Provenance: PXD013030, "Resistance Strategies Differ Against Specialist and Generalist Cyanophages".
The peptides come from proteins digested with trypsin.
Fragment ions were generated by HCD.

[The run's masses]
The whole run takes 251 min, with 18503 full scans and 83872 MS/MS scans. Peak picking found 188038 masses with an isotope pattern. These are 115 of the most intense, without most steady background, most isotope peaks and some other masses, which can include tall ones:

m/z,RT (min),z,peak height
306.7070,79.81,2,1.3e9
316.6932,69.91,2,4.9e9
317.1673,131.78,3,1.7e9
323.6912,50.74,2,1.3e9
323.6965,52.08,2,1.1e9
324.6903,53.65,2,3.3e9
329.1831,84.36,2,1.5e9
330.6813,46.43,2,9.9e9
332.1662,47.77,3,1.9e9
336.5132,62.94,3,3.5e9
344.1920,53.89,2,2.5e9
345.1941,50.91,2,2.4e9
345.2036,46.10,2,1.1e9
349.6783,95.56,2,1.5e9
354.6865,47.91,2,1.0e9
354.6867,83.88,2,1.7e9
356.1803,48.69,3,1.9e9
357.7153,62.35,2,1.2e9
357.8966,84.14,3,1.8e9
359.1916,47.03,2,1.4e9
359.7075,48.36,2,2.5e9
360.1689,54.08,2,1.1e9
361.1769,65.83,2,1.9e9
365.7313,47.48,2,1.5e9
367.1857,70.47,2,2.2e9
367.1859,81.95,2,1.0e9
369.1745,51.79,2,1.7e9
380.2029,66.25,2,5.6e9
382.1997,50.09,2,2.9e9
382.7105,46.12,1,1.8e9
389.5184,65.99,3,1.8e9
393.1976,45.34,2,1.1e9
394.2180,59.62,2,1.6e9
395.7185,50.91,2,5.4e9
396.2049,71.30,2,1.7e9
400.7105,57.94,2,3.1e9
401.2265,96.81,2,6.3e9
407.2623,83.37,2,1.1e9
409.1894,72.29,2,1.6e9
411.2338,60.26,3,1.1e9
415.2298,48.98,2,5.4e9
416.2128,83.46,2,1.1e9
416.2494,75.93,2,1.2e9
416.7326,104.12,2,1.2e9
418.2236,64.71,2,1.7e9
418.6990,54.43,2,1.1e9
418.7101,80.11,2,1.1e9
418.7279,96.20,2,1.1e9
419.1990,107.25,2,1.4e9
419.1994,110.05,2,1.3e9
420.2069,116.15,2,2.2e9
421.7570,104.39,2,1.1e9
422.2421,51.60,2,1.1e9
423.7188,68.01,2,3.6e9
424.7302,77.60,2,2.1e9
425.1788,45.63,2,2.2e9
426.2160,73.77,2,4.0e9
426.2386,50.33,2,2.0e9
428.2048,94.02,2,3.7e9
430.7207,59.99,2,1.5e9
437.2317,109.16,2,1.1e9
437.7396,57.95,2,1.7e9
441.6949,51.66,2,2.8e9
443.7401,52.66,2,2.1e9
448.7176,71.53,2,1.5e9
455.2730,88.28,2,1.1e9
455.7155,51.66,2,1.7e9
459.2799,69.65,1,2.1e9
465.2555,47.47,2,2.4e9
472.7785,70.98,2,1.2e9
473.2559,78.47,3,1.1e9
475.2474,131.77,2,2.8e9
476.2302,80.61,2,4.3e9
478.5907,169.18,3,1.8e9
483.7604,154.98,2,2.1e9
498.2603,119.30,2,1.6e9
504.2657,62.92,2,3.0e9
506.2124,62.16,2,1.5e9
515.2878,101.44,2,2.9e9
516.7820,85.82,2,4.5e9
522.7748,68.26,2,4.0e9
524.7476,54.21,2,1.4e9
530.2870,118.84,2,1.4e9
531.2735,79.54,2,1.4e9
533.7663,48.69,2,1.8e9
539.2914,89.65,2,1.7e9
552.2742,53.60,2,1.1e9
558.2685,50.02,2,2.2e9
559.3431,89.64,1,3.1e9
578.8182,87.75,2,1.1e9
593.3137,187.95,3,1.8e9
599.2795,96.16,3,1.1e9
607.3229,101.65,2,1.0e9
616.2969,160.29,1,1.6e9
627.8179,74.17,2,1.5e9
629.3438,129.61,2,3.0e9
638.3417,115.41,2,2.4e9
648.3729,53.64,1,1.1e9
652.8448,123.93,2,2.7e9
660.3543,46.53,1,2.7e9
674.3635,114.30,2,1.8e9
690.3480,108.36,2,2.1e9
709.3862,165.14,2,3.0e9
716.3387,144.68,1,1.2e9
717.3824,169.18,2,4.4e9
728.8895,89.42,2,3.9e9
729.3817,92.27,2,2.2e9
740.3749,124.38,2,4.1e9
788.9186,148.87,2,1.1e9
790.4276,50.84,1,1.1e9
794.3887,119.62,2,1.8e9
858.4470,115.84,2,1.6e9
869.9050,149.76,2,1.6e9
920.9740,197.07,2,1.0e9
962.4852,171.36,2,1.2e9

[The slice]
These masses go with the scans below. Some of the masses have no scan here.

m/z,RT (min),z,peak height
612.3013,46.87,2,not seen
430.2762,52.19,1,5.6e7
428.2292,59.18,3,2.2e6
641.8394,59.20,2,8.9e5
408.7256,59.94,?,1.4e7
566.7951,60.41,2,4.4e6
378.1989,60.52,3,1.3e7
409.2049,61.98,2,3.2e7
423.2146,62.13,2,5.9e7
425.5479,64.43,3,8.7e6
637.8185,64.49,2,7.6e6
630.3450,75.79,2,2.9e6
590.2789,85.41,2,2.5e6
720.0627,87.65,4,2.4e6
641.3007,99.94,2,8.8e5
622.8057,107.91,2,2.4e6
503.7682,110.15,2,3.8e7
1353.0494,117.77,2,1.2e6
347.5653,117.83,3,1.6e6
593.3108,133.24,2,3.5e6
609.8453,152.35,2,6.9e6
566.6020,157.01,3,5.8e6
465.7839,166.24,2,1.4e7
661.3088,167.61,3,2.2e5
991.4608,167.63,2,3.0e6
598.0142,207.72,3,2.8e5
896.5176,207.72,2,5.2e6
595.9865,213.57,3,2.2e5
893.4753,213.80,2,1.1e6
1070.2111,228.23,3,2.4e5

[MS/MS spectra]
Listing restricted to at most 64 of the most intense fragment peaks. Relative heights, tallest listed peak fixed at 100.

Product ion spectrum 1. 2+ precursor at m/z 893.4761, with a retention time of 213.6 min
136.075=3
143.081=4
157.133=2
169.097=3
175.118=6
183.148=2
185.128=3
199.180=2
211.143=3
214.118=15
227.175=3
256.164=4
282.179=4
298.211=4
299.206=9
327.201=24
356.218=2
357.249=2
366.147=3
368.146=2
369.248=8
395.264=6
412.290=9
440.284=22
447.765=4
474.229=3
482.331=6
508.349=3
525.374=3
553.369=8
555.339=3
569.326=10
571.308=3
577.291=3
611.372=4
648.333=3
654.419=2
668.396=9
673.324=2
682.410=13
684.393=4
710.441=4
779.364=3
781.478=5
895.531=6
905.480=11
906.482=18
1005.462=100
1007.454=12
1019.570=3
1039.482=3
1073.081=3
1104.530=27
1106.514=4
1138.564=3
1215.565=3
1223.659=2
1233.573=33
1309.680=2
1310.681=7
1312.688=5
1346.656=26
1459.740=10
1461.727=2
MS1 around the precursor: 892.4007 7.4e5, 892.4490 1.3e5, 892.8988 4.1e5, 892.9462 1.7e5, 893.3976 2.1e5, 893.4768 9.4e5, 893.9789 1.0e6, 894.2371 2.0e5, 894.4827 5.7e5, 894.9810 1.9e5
Ranking:
  AAALLLEVPEMASSVER (prob. 99%)
Annotation: 143.081 b2, 157.133 int(AL-CO), 175.118 y1, 185.128 int(AL), 199.180 int(LL-CO), 214.118 b3, 227.175 int(LL), 256.164 int(AAL), 298.211 int(ALL), 299.206 a4, 327.201 b4, 356.218 int(LLE), 369.248 int(AALL), 412.290 a5, 440.284 b5, 525.374 a6, 553.369 b6, 577.291 y5, 648.333 y6, 654.419 a7, 682.410 b7, 779.364 y7, 781.478 b8, 1005.462 y9, 1104.530 y10, 1215.565 y11-H2O, 1233.573 y11, 1346.656 y12, 1459.740 y13

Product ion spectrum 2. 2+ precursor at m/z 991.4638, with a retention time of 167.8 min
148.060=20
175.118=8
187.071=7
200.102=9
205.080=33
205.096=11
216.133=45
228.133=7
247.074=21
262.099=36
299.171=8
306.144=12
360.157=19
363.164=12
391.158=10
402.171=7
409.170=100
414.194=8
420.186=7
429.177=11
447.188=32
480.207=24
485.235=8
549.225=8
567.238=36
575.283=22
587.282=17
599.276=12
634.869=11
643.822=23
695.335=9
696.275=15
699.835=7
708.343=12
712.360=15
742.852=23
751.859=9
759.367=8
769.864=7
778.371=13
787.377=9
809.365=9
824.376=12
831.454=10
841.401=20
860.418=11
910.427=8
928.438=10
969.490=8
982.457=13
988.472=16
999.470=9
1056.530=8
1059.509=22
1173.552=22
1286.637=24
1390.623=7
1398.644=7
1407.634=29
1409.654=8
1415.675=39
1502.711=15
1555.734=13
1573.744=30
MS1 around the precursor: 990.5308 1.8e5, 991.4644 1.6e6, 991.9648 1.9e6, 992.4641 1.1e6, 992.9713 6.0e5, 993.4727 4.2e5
Ranking:
  MDLSKPSTQANLESAFGGE (prob. 99%)
Annotation: 148.060 y1, 187.071 y2-H2O, 200.102 int(QA), 205.080 y2, 205.096 int(FG), 216.133 int(SK), 228.133 int(NL), 247.074 b2, 262.099 y3, 299.171 int(ANL), 306.144 int(SAF), 360.157 b3, 363.164 int(SAFG), 391.158 y4-H2O, 409.170 y4, 414.194 int(PSTQ), 429.177 b4-H2O, 447.188 b4, 480.207 y5, 485.235 int(PSTQA), 549.225 y6-H2O, 567.238 y6, 575.283 b5, 587.282 b11 2+, 599.276 int(PSTQAN), 643.822 b12 2+, 696.275 y7, 699.835 b13-NH3 2+, 708.343 b13 2+, 742.852 b14-H2O 2+, 751.859 b14 2+, 759.367 b7, 778.371 b15-H2O 2+, 787.377 b15 2+, 809.365 y8, 860.418 b8, 982.457 parent-H2O 2+, 988.472 b9, 1059.509 b10, 1173.552 b11, 1286.637 b12, 1398.644 b13-NH3, 1407.634 y14, 1415.675 b13, 1502.711 b14, 1555.734 b15-H2O, 1573.744 b15

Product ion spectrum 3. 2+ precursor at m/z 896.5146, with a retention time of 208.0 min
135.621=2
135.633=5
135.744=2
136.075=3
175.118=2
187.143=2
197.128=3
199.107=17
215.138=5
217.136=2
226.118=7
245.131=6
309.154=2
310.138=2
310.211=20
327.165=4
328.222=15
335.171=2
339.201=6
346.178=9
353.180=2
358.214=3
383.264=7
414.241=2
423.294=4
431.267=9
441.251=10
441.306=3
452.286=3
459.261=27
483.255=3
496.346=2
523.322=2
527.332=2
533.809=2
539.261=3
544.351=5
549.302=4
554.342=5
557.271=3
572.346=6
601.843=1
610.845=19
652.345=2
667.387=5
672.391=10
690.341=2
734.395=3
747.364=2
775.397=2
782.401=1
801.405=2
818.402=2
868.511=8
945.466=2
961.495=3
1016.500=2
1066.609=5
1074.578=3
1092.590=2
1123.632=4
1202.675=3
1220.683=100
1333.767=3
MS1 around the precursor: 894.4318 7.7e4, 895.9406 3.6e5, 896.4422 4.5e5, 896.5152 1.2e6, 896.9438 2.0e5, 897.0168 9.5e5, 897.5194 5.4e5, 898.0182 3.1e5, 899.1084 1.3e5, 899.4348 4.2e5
Ranking:
  LTLMIPGPTPVPESVLK (prob. 99%)
Annotation: 187.143 a2, 197.128 b2-H2O, 199.107 int(PT), 215.138 b2, 217.136 int(LM-CO), 245.131 int(LM), 310.211 b3-H2O, 328.222 b3, 346.178 int(TLM), 353.180 int(PGPT), 358.214 int(LMI), 431.267 a4, 441.251 b4-H2O, 459.261 b4, 533.809 y10 2+, 544.351 a5, 549.302 int(PGPTPV), 572.346 b5, 601.843 y12-H2O 2+, 610.845 y12 2+, 667.387 y13 2+, 672.391 y6, 868.511 y8, 1066.609 y10, 1123.632 y11, 1202.675 y12-H2O, 1220.683 y12, 1333.767 y13

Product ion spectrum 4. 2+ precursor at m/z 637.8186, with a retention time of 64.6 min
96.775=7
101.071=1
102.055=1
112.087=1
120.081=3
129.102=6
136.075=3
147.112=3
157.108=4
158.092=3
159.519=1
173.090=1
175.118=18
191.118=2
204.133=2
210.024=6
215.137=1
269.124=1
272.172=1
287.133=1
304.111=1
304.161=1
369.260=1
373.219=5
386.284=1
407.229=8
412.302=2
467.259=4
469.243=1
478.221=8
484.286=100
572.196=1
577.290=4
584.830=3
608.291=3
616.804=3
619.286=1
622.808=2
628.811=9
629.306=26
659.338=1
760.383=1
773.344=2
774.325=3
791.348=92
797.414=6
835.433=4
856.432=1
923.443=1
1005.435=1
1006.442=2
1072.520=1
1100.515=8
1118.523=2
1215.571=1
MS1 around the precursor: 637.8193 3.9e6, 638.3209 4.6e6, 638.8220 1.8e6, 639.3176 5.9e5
Ranking:
  RLVDPSESSER (prob. 99%)
Annotation: 102.055 imm E, 112.087 imm R-NH3, 157.108 y1-H2O, 158.092 y1-NH3, 175.118 y1, 287.133 y2-NH3, 304.111 int(SES), 304.161 y2, 369.260 b3, 467.259 b4-NH3, 478.221 y4, 484.286 b4, 628.811 parent-H2O 2+, 629.306 parent-NH3 2+, 773.344 y7-H2O, 774.325 y7-NH3, 791.348 y7, 797.414 b7, 1005.435 y9, 1072.520 a10, 1100.515 b10, 1118.523 y10

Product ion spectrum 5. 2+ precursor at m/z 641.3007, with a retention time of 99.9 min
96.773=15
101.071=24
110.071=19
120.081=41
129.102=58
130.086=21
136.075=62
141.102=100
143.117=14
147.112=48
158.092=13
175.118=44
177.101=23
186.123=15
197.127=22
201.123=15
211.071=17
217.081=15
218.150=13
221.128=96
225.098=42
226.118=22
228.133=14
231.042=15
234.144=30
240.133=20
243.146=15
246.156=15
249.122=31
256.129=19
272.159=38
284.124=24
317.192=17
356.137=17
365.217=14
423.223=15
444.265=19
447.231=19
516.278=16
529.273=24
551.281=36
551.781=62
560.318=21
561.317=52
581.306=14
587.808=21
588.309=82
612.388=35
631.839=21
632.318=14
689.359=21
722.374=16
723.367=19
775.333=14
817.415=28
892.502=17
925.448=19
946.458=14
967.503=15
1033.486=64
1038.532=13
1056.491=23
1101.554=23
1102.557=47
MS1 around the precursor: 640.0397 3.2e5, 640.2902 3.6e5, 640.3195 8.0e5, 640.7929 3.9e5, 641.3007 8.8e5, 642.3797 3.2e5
Ranking:
  TFSEQEINTGR (prob. 90%)
Annotation: 101.071 imm Q, 120.081 imm F, 158.092 y1-NH3, 175.118 y1, 221.128 a2, 249.122 b2, 447.231 y4, 560.318 y5, 689.359 y6, 817.415 y7, 946.458 y8, 1033.486 y9

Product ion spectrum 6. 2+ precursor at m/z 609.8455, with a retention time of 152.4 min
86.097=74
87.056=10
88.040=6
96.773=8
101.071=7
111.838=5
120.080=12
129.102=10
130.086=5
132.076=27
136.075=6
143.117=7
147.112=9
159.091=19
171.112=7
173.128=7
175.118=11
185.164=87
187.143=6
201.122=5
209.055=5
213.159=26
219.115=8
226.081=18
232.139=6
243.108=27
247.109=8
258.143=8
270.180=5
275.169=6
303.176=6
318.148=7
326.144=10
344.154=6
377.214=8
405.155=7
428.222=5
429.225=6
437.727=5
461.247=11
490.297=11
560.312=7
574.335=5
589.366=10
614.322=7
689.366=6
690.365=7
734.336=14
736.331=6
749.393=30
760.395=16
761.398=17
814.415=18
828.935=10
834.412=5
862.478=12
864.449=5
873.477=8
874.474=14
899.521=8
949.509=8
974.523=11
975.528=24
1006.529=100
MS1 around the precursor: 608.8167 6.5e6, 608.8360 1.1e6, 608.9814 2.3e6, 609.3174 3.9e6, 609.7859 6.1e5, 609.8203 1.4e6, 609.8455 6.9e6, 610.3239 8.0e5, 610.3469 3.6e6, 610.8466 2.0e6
Ranking:
  VIGSLC[+57.0215]VLTTR (prob. 99%)
Annotation: 86.097 imm L/I, 143.117 int(IG-CO), 171.112 int(IG), 173.128 int(SL-CO), 175.118 y1, 185.164 a2, 201.122 int(SL), 213.159 b2, 258.143 int(IGS), 270.180 b3, 377.214 y3, 490.297 y4, 560.312 y10 2+, 589.366 y5, 749.393 y6, 862.478 y7, 949.509 y8, 1006.529 y9

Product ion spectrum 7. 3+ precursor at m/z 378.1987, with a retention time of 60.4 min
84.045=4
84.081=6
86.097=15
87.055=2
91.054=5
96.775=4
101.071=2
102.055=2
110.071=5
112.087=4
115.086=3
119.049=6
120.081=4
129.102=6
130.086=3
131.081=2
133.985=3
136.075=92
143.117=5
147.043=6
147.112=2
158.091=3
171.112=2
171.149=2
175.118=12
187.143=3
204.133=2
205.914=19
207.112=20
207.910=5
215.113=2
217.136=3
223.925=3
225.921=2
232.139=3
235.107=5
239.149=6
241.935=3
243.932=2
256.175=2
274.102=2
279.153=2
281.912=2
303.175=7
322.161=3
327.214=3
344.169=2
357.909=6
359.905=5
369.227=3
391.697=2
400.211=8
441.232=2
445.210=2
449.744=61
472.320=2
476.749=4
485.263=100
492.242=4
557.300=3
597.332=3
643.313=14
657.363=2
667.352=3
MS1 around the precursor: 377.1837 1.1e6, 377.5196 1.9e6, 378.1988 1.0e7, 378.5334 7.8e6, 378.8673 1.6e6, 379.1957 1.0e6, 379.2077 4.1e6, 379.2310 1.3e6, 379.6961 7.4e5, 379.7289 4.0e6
Ranking:
  YAVRPNEAGR (prob. 99%)
Annotation: 84.045 imm E-H2O, 87.055 imm N, 102.055 imm E, 112.087 imm R-NH3, 136.075 imm Y, 143.117 int(AV-CO), 158.091 y1-NH3, 171.112 int(AV), 175.118 y1, 207.112 a2, 215.113 y2-NH3, 232.139 y2, 235.107 b2, 256.175 int(VR), 303.175 y3, 322.161 y6 2+, 327.214 int(AVR), 391.697 y7-NH3 2+, 400.211 y7 2+, 441.232 y8-NH3 2+, 449.744 y8 2+, 476.749 y9-NH3 2+, 485.263 y9 2+, 643.313 y6

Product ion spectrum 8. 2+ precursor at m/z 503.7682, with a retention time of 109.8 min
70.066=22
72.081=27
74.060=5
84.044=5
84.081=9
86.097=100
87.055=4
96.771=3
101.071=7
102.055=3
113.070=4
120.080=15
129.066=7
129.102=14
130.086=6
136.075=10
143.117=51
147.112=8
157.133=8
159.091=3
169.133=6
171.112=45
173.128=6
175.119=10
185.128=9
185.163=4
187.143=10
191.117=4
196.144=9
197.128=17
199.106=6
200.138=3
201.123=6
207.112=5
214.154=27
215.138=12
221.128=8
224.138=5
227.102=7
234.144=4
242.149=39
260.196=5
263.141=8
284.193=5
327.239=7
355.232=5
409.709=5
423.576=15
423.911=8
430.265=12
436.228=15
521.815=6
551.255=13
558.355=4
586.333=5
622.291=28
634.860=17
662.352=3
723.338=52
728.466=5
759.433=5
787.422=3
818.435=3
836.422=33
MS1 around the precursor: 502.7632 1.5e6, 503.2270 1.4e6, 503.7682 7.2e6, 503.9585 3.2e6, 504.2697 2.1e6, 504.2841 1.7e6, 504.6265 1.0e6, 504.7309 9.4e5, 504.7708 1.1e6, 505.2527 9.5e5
Ranking:
  AVITADGGFR (prob. 99%)
Annotation: 72.081 imm V, 74.060 imm T, 86.097 imm L/I, 120.080 imm F, 143.117 a2, 171.112 b2, 175.119 y1, 187.143 int(IT-CO), 197.128 int(IT-H2O), 215.138 int(IT), 284.193 b3, 409.709 y8-H2O 2+, 436.228 y4, 551.255 y5, 622.291 y6, 723.338 y7, 836.422 y8

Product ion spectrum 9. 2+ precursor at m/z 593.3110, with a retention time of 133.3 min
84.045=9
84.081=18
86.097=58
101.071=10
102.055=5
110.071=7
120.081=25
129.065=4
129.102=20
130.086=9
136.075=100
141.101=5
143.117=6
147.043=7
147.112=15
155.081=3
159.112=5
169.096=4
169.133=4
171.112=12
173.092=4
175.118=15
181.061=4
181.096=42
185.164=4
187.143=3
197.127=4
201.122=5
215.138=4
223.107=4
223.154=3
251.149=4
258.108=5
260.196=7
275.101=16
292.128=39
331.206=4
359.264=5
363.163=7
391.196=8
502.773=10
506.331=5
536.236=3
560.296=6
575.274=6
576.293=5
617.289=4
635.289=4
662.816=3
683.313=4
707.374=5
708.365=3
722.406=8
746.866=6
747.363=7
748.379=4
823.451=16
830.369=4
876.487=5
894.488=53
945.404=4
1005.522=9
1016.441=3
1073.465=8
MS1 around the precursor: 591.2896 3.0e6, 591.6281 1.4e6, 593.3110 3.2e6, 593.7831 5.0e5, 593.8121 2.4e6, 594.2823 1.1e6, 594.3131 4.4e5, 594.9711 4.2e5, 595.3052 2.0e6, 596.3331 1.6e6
Ranking:
  YQATSEFVIK (prob. 99%)
Annotation: 84.045 imm E-H2O, 84.081 imm K-NH3, 86.097 imm L/I, 101.071 imm Q, 102.055 imm E, 120.081 imm F, 129.102 y1-H2O, 130.086 y1-NH3, 136.075 imm Y, 147.112 y1, 155.081 int(AT-H2O), 173.092 int(AT), 260.196 y2, 275.101 b2-NH3, 292.128 b2, 359.264 y3, 363.163 b3, 502.773 y9-H2O 2+, 506.331 y4, 722.406 y6, 823.451 y7, 876.487 y8-H2O, 894.488 y8, 1005.522 y9-NH3

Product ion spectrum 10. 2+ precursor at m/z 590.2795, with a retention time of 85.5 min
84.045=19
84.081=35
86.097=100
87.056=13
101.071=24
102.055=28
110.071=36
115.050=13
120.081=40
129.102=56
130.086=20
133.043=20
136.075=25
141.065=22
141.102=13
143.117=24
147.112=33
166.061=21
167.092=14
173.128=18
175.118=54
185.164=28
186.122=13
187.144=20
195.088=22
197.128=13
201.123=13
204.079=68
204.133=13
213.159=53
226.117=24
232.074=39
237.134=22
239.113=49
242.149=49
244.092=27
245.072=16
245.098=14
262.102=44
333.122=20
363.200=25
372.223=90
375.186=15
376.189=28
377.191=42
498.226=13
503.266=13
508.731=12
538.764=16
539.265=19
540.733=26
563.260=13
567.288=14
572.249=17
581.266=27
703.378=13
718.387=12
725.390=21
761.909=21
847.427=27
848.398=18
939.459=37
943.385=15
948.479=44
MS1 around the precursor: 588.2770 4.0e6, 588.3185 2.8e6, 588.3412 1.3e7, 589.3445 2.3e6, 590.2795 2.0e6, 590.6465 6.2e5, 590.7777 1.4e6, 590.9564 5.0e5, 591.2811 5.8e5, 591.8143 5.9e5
Ranking:
  C[+57.0215]ATGSSLMPQK (prob. 90%)
  C[+57.0215]ATGSSIMPQK (prob. 10%)
I/L variants: identical fragment masses.
Annotation for the leading candidate: 84.045 imm Q-NH3, 84.081 imm K-NH3, 86.097 imm L/I, 101.071 imm Q, 129.102 y1-H2O, 130.086 y1-NH3, 133.043 a1, 147.112 y1, 204.079 a2, 232.074 b2, 333.122 b3, 372.223 y3, 503.266 y4, 581.266 parent-H2O 2+, 703.378 y6, 847.427 y8, 948.479 y9

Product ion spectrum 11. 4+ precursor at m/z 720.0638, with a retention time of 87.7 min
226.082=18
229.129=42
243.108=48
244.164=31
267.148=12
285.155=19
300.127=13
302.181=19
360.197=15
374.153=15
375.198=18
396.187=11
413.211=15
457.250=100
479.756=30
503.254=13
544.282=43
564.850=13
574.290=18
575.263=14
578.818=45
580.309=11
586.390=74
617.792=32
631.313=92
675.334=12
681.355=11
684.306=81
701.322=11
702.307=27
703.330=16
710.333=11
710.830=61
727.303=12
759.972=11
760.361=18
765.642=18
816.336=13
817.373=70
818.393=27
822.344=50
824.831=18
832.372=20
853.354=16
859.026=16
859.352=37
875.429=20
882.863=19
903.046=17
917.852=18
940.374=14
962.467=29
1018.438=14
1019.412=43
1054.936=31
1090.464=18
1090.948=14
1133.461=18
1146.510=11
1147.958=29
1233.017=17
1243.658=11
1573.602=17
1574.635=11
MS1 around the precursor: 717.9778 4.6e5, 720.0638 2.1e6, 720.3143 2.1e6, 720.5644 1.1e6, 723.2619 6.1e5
Ranking:
  GLNQGIDAASADGHDHGDGSGQGESSPGGAR (prob. 99%)
Annotation: 229.129 y5 2+, 243.108 int(NQ), 267.148 b3-H2O, 285.155 b3, 300.127 int(NQG), 360.197 y4, 396.187 b4-NH3, 413.211 b4, 457.250 y5, 544.282 y6, 631.313 y7, 727.303 y24 3+, 760.361 y8, 765.642 y25 3+, 817.373 y9, 822.344 y27 3+, 859.026 b28 3+, 882.863 y19 2+, 903.046 y29 3+, 940.374 y20 2+, 1019.412 y22 2+, 1054.936 y23 2+, 1146.510 y13, 1147.958 y25 2+, 1233.017 y27 2+

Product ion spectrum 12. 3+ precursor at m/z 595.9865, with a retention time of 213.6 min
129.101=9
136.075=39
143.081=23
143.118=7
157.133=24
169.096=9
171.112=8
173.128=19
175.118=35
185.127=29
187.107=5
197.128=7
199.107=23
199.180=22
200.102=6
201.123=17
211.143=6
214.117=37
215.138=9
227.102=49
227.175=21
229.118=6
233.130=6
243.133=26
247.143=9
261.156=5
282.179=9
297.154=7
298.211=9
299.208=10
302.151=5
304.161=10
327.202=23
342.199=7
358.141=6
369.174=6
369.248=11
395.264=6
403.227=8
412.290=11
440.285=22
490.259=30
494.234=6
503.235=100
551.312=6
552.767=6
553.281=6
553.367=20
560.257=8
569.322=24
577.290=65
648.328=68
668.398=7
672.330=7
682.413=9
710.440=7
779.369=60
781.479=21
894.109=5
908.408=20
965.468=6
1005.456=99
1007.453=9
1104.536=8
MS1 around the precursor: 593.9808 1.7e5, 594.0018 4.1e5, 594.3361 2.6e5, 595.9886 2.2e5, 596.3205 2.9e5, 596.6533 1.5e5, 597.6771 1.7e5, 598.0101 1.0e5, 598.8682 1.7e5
The same neutral mass as scan 1, at another charge and at about the same time. The peaks in common include scan 1's b7, b8, y1, y5, y6, y7, y9 and y10.
Ranking:
  AAALLLEVPEMASSVER (prob. 99%)
Annotation: 143.081 b2, 157.133 int(AL-CO), 169.096 int(SV-H2O), 175.118 y1, 185.127 int(AL), 187.107 int(SV), 197.128 int(VP), 199.107 int(PE-CO), 199.180 int(LL-CO), 201.123 int(EV-CO), 214.117 b3, 215.138 int(LE-CO), 227.102 int(PE), 227.175 int(LL), 229.118 int(EV), 243.133 int(LE), 298.211 int(ALL), 299.208 a4, 304.161 y2, 327.202 b4, 342.199 int(LEV), 358.141 int(PEM), 369.248 int(AALL), 403.227 y3, 412.290 a5, 440.285 b5, 490.259 y4, 494.234 y9-H2O 2+, 503.235 y9 2+, 552.767 y10 2+, 553.367 b6, 577.290 y5, 648.328 y6, 682.413 b7, 779.369 y7, 781.479 b8, 908.408 y8, 1005.456 y9, 1104.536 y10

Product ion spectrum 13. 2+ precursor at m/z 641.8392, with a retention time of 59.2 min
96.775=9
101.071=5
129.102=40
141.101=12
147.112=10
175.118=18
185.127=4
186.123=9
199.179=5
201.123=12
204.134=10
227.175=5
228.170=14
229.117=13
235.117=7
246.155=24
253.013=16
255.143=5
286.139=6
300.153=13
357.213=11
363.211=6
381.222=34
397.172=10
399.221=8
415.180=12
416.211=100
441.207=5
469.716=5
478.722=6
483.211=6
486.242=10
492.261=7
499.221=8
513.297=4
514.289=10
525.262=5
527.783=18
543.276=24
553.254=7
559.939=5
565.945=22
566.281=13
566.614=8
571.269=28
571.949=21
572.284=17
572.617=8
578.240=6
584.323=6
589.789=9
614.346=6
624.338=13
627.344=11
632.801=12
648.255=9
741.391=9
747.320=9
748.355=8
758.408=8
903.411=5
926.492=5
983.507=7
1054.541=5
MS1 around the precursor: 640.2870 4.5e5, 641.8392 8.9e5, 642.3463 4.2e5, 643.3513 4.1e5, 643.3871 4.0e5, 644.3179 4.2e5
Ranking:
  DLAGK[+57.0215]NPNPTAK (prob. 90%)
Annotation: 129.102 y1-H2O, 147.112 y1, 201.123 a2, 229.117 b2, 300.153 b3, 399.221 y4-NH3, 492.261 y9 2+, 525.262 b5-NH3, 527.783 y10 2+, 584.323 y11 2+, 627.344 y6, 741.391 y7, 926.492 y8, 983.507 y9, 1054.541 y10

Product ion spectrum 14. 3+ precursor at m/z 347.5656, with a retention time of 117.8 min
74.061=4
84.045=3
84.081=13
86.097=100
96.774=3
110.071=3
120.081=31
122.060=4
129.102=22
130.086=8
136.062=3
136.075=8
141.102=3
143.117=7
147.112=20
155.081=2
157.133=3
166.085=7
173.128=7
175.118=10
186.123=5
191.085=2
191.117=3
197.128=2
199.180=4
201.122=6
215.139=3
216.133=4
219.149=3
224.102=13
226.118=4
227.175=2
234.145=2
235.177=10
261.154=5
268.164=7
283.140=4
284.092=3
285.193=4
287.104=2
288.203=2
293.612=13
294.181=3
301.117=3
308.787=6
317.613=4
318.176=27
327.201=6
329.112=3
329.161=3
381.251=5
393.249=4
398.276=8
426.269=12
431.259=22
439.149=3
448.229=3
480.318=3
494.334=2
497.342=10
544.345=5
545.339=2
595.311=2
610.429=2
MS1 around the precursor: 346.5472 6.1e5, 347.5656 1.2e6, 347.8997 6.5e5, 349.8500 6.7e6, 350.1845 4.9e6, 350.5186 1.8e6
Ranking:
  VK[+57.0215]LVLIGNK (prob. 40%)
  [+57.0215]-VKLVLIGNK (prob. 30%)
Positional isomers that this scan does not fully resolve.
Annotation for the leading candidate: 74.061 y1 2+, 84.081 imm K-NH3, 86.097 imm L/I, 129.102 y1-H2O, 130.086 y1-NH3, 147.112 y1, 199.180 int(LI-CO), 216.133 y4 2+, 227.175 int(LI), 261.154 y2, 268.164 b2-NH3, 285.193 b2, 318.176 y3, 381.251 b3-NH3, 398.276 b3, 431.259 y4, 480.318 b4-NH3, 497.342 b4, 544.345 y5, 610.429 b5

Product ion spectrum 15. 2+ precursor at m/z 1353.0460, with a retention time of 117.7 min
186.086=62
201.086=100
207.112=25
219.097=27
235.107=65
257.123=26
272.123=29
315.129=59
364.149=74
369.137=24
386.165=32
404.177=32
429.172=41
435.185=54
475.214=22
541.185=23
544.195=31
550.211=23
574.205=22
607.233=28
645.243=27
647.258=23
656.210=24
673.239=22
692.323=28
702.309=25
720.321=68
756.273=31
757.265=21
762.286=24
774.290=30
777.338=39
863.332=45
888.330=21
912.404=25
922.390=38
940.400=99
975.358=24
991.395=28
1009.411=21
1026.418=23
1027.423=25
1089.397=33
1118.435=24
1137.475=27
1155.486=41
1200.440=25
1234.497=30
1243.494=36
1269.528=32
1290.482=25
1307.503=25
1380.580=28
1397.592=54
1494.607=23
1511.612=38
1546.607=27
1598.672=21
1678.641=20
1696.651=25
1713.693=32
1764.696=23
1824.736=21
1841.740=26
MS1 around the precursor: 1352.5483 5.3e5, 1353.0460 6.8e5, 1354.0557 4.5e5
Ranking:
  YAEAN[+0.9840]GLGYSQNQNSDQTDGDANAEA isolated at M+1 (prob. 90%)
Annotation: 186.086 int(AN), 201.086 y2-H2O, 207.112 a2, 219.097 y2, 235.107 b2, 257.123 int(ANA), 272.123 y3-H2O, 315.129 int(NAE), 364.149 b3, 386.165 y4-H2O, 404.177 y4, 435.185 b4, 475.214 y5, 550.211 b5, 607.233 b6, 647.258 y7, 692.323 a7, 702.309 b7-H2O, 720.321 b7, 762.286 y8, 777.338 b8, 863.332 y9, 912.404 a9, 922.390 b9-H2O, 940.400 b9, 991.395 y10, 1009.411 b10-H2O, 1027.423 b10, 1089.397 y11-NH3, 1137.475 b11-H2O, 1155.486 b11, 1269.528 b12, 1290.482 y13-NH3, 1307.503 y13, 1380.580 b13-NH3, 1397.592 b13, 1494.607 b14-NH3, 1511.612 b14, 1598.672 b15, 1696.651 b16-NH3, 1713.693 b16, 1764.696 y17, 1824.736 b17-NH3, 1841.740 b17

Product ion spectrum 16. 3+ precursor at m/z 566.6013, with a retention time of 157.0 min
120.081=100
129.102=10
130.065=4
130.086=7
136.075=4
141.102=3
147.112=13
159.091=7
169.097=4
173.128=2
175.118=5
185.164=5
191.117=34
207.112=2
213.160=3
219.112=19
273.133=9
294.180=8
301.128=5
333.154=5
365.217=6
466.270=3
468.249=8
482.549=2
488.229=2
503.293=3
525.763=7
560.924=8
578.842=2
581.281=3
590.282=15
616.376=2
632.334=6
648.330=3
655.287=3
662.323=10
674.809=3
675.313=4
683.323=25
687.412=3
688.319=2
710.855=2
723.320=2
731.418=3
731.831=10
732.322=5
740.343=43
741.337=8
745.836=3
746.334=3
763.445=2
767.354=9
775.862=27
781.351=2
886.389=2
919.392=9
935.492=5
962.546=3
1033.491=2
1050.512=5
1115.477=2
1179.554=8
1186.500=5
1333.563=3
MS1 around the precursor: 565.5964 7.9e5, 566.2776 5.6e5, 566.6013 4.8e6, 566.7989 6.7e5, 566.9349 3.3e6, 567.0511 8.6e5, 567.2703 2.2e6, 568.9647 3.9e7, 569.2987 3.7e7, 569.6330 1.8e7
Ranking:
  FANWEDGDRIEAFK (prob. 99%)
Annotation: 120.081 imm F, 129.102 y1-H2O, 130.086 y1-NH3, 147.112 y1, 159.091 imm W, 191.117 a2, 219.112 b2, 273.133 int(NW-CO), 294.180 y2, 301.128 int(NW), 333.154 b3, 365.217 y3, 468.249 y8 2+, 525.763 y9 2+, 560.924 parent-NH3 3+, 581.281 y10-H2O 2+, 590.282 y10 2+, 674.809 y11-NH3 2+, 675.313 y11-NH3 2+ isotope, 683.323 y11 2+, 731.831 y12-NH3 2+, 740.343 y12 2+, 763.445 y6, 775.862 y13 2+, 935.492 y8, 1033.491 y9-NH3, 1050.512 y9, 1179.554 y10, 1333.563 b11

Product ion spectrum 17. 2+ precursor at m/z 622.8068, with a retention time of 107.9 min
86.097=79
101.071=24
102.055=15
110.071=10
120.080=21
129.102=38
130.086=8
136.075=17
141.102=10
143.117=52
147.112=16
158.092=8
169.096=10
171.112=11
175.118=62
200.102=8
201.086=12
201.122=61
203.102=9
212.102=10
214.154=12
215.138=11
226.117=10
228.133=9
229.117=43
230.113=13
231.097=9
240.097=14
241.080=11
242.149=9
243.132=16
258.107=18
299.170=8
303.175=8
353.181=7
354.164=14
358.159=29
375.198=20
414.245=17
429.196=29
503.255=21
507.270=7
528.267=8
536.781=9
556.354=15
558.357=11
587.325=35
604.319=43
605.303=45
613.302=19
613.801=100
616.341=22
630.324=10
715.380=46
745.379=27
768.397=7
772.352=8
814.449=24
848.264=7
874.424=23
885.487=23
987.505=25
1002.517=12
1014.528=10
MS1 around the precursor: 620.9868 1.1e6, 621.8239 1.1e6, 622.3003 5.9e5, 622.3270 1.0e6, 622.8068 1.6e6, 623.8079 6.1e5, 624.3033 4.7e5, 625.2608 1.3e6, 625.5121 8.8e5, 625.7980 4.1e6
Ranking:
  QELEELQAER (prob. 99%)
Annotation: 86.097 imm L/I, 101.071 a1, 102.055 imm E, 158.092 y1-NH3, 175.118 y1, 230.113 a2, 240.097 b2-H2O, 241.080 b2-NH3, 258.107 b2, 353.181 b3-H2O, 354.164 b3-NH3, 375.198 y3, 503.255 y4, 613.801 parent-H2O 2+, 616.341 y5, 745.379 y6, 874.424 y7, 987.505 y8

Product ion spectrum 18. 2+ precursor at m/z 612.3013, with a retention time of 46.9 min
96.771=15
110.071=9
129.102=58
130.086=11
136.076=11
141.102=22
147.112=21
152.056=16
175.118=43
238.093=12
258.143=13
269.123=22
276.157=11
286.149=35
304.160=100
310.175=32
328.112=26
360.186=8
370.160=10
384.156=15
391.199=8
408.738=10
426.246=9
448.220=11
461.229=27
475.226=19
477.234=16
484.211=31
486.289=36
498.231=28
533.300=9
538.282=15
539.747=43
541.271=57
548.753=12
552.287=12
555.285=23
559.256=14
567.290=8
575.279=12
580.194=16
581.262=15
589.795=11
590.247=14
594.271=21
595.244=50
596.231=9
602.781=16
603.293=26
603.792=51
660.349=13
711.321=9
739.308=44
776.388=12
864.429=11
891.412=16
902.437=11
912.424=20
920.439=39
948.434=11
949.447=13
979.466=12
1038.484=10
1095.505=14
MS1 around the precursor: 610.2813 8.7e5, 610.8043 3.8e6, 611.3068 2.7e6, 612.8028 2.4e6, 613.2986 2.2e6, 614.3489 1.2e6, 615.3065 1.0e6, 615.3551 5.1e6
Ranking:
  KFD[+57.0215]QTKDER (prob. 55%)
  K[+57.0215]FDQTKDER (prob. 5%)
Positional isomers that this scan does not fully resolve.
Annotation for the leading candidate: 175.118 y1, 286.149 y2-H2O, 304.160 y2, 448.220 b3, 539.747 y8-NH3 2+, 559.256 b4-NH3, 603.293 parent-H2O 2+, 603.792 parent-NH3 2+, 776.388 y6, 902.437 b7-H2O, 920.439 b7, 948.434 y7, 1095.505 y8

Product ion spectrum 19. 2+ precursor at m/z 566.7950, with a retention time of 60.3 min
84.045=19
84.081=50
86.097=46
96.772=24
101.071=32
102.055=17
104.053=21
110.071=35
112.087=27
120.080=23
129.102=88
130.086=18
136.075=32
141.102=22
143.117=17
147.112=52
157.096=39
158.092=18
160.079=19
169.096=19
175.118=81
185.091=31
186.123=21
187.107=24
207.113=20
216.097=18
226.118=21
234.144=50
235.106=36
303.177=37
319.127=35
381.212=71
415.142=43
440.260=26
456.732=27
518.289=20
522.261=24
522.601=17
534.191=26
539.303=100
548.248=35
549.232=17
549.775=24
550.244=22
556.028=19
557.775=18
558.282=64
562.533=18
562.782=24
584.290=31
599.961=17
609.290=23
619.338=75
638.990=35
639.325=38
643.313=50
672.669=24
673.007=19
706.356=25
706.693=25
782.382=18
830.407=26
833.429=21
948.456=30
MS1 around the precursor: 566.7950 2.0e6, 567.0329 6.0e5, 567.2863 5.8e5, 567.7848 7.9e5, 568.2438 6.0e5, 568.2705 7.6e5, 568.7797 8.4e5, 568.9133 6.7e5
The same neutral mass as scan 7, at another charge and at about the same time. Recurring here: scan 7's b2, y1, y3 and y6.
Ranking:
  YAVRPNEAGR (prob. 90%)
Annotation: 84.045 imm E-H2O, 102.055 imm E, 112.087 imm R-NH3, 136.075 imm Y, 158.092 y1-NH3, 175.118 y1, 207.113 a2, 235.106 b2, 303.177 y3, 558.282 parent-NH3 2+, 643.313 y6, 782.382 y7-NH3, 830.407 b7

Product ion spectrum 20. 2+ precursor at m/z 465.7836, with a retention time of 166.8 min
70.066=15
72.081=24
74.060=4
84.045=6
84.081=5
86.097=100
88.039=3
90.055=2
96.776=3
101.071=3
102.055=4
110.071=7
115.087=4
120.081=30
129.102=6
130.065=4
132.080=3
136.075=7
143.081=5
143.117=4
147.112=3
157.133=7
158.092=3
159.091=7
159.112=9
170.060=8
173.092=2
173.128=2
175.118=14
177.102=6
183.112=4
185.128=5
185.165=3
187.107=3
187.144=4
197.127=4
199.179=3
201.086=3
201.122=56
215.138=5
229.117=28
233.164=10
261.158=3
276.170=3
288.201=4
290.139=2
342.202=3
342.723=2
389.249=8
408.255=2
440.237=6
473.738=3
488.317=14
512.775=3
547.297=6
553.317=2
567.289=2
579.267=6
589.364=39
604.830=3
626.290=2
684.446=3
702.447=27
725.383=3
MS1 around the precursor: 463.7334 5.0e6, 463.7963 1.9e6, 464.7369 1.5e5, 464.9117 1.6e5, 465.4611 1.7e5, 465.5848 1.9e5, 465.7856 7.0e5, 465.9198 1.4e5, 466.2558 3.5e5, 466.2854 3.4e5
Ranking:
  DLLTVTLR (prob. 99%)
Annotation: 72.081 imm V, 74.060 imm T, 86.097 imm L/I, 88.039 a1, 158.092 y1-NH3, 175.118 y1, 187.144 int(LT-CO), 197.127 int(LT-H2O), 201.122 a2, 215.138 int(LT), 229.117 b2, 288.201 y2, 342.202 b3, 342.723 y6-H2O 2+, 389.249 y3, 488.317 y4, 589.364 y5, 702.447 y6

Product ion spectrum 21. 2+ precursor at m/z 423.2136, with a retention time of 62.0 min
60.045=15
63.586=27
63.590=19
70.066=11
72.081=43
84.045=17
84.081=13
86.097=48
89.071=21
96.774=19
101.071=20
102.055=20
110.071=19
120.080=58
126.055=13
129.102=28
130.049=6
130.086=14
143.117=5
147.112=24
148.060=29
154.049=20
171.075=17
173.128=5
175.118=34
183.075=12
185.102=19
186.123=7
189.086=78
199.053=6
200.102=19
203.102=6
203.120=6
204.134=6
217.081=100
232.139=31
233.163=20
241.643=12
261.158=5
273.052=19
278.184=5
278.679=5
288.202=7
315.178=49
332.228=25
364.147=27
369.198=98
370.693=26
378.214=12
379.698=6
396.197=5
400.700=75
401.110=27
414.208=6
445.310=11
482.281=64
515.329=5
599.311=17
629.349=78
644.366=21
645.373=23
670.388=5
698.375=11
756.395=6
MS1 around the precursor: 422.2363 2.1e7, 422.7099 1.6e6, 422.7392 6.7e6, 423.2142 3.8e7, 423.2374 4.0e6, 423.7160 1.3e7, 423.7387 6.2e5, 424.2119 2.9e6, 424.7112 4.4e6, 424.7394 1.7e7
Ranking:
  SEFIHGR (prob. 90%)
Annotation: 60.045 a1, 84.045 imm E-H2O, 86.097 imm L/I, 102.055 imm E, 110.071 imm H, 120.080 imm F, 175.118 y1, 189.086 a2, 217.081 b2, 232.139 y2, 233.163 int(FI-CO), 241.643 y4 2+, 261.158 int(FI), 315.178 y5 2+, 364.147 b3, 369.198 y3, 370.693 y6-H2O 2+, 379.698 y6 2+, 414.208 parent-H2O 2+, 482.281 y4, 629.349 y5

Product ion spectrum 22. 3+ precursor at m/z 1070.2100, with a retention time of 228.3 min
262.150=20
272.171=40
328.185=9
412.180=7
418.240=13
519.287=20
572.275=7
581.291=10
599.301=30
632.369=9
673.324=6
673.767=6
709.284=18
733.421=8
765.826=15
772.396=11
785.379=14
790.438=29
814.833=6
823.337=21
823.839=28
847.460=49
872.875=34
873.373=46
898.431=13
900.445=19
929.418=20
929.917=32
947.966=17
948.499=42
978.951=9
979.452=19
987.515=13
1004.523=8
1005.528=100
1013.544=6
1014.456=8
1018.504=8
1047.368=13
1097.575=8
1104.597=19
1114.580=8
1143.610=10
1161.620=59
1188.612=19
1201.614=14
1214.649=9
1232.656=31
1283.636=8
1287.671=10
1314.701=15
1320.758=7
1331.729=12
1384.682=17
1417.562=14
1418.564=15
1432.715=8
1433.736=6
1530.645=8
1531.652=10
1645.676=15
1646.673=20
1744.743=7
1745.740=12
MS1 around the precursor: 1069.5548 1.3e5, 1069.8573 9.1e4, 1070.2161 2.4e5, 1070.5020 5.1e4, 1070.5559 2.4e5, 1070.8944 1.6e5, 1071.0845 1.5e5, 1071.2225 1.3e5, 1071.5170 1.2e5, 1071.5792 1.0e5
Ranking:
  VGIASYGAH[+57.0215]LAADTPADQVLSTIQSLNADPR (prob. 20%)
  [+57.0215]-VGIASYGAHLAADTPADQVLSTIQSLNADPR (prob. 10%)
Positional isomers that this scan does not fully resolve.
Annotation for the leading candidate: 272.171 y2, 572.275 y5, 772.396 y7, 898.431 b18 2+, 900.445 y8, 947.966 b19 2+, 1013.544 y9, 1097.575 b11, 1114.580 y10, 1201.614 y11, 1283.636 b13, 1314.701 y12, 1384.682 b14

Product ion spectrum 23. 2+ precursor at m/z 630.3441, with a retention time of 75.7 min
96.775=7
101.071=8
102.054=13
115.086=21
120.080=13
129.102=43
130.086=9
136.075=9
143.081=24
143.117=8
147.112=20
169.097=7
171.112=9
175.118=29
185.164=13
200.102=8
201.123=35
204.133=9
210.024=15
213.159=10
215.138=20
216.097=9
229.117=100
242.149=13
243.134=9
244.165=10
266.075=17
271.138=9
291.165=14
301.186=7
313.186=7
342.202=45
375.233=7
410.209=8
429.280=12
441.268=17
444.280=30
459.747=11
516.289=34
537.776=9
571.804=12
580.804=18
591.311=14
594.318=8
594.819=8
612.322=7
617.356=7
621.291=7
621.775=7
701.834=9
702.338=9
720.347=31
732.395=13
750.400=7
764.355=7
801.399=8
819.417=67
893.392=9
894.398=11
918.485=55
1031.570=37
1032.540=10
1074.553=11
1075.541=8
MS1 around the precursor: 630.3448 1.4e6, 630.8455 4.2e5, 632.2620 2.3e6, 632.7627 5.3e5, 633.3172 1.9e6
Ranking:
  VEIVVEK[+57.0215]DGSK (prob. 60%)
  VEIVVEKD[+57.0215]GSK (prob. 10%)
Positional isomers that this scan does not fully resolve.
Annotation for the leading candidate: 102.054 imm E, 129.102 y1-H2O, 130.086 y1-NH3, 147.112 y1, 185.164 int(IV-CO), 201.123 a2, 213.159 int(IV), 215.138 int(EI-CO), 229.117 b2, 243.134 int(EI), 291.165 y3, 342.202 b3, 410.209 y7 2+, 441.268 b4, 459.747 y8 2+, 516.289 y9 2+, 571.804 y10-H2O 2+, 580.804 y10 2+, 591.311 y5, 702.338 y6-H2O, 720.347 y6, 801.399 y7-H2O, 819.417 y7, 918.485 y8, 1031.570 y9

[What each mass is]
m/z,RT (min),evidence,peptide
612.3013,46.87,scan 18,KFD[+57.0215]QTKDER (uncertain)
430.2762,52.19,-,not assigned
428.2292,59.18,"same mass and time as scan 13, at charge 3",DLAGK[+57.0215]NPNPTAK
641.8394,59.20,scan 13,DLAGK[+57.0215]NPNPTAK
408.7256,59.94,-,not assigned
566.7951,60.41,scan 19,YAVRPNEAGR
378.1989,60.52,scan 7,YAVRPNEAGR
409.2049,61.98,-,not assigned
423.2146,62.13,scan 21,SEFIHGR
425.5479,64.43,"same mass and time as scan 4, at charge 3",RLVDPSESSER
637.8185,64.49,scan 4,RLVDPSESSER
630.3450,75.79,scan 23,VEIVVEK[+57.0215]DGSK (uncertain)
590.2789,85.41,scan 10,C[+57.0215]ATGSSLMPQK
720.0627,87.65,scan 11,GLNQGIDAASADGHDHGDGSGQGESSPGGAR
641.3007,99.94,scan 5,TFSEQEINTGR
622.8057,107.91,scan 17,QELEELQAER
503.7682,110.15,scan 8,AVITADGGFR
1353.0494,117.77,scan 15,YAEAN[+0.9840]GLGYSQNQNSDQTDGDANAEA isolated at M+1
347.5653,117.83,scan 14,VK[+57.0215]LVLIGNK (only a guess)
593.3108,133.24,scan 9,YQATSEFVIK
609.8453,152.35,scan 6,VIGSLC[+57.0215]VLTTR
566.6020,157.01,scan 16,FANWEDGDRIEAFK
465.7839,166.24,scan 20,DLLTVTLR
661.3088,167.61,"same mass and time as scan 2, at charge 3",MDLSKPSTQANLESAFGGE
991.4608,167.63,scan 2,MDLSKPSTQANLESAFGGE
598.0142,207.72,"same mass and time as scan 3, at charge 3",LTLMIPGPTPVPESVLK
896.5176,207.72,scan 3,LTLMIPGPTPVPESVLK
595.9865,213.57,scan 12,AAALLLEVPEMASSVER
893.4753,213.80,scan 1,AAALLLEVPEMASSVER
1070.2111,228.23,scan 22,VGIASYGAH[+57.0215]LAADTPADQVLSTIQSLNADPR (only a guess)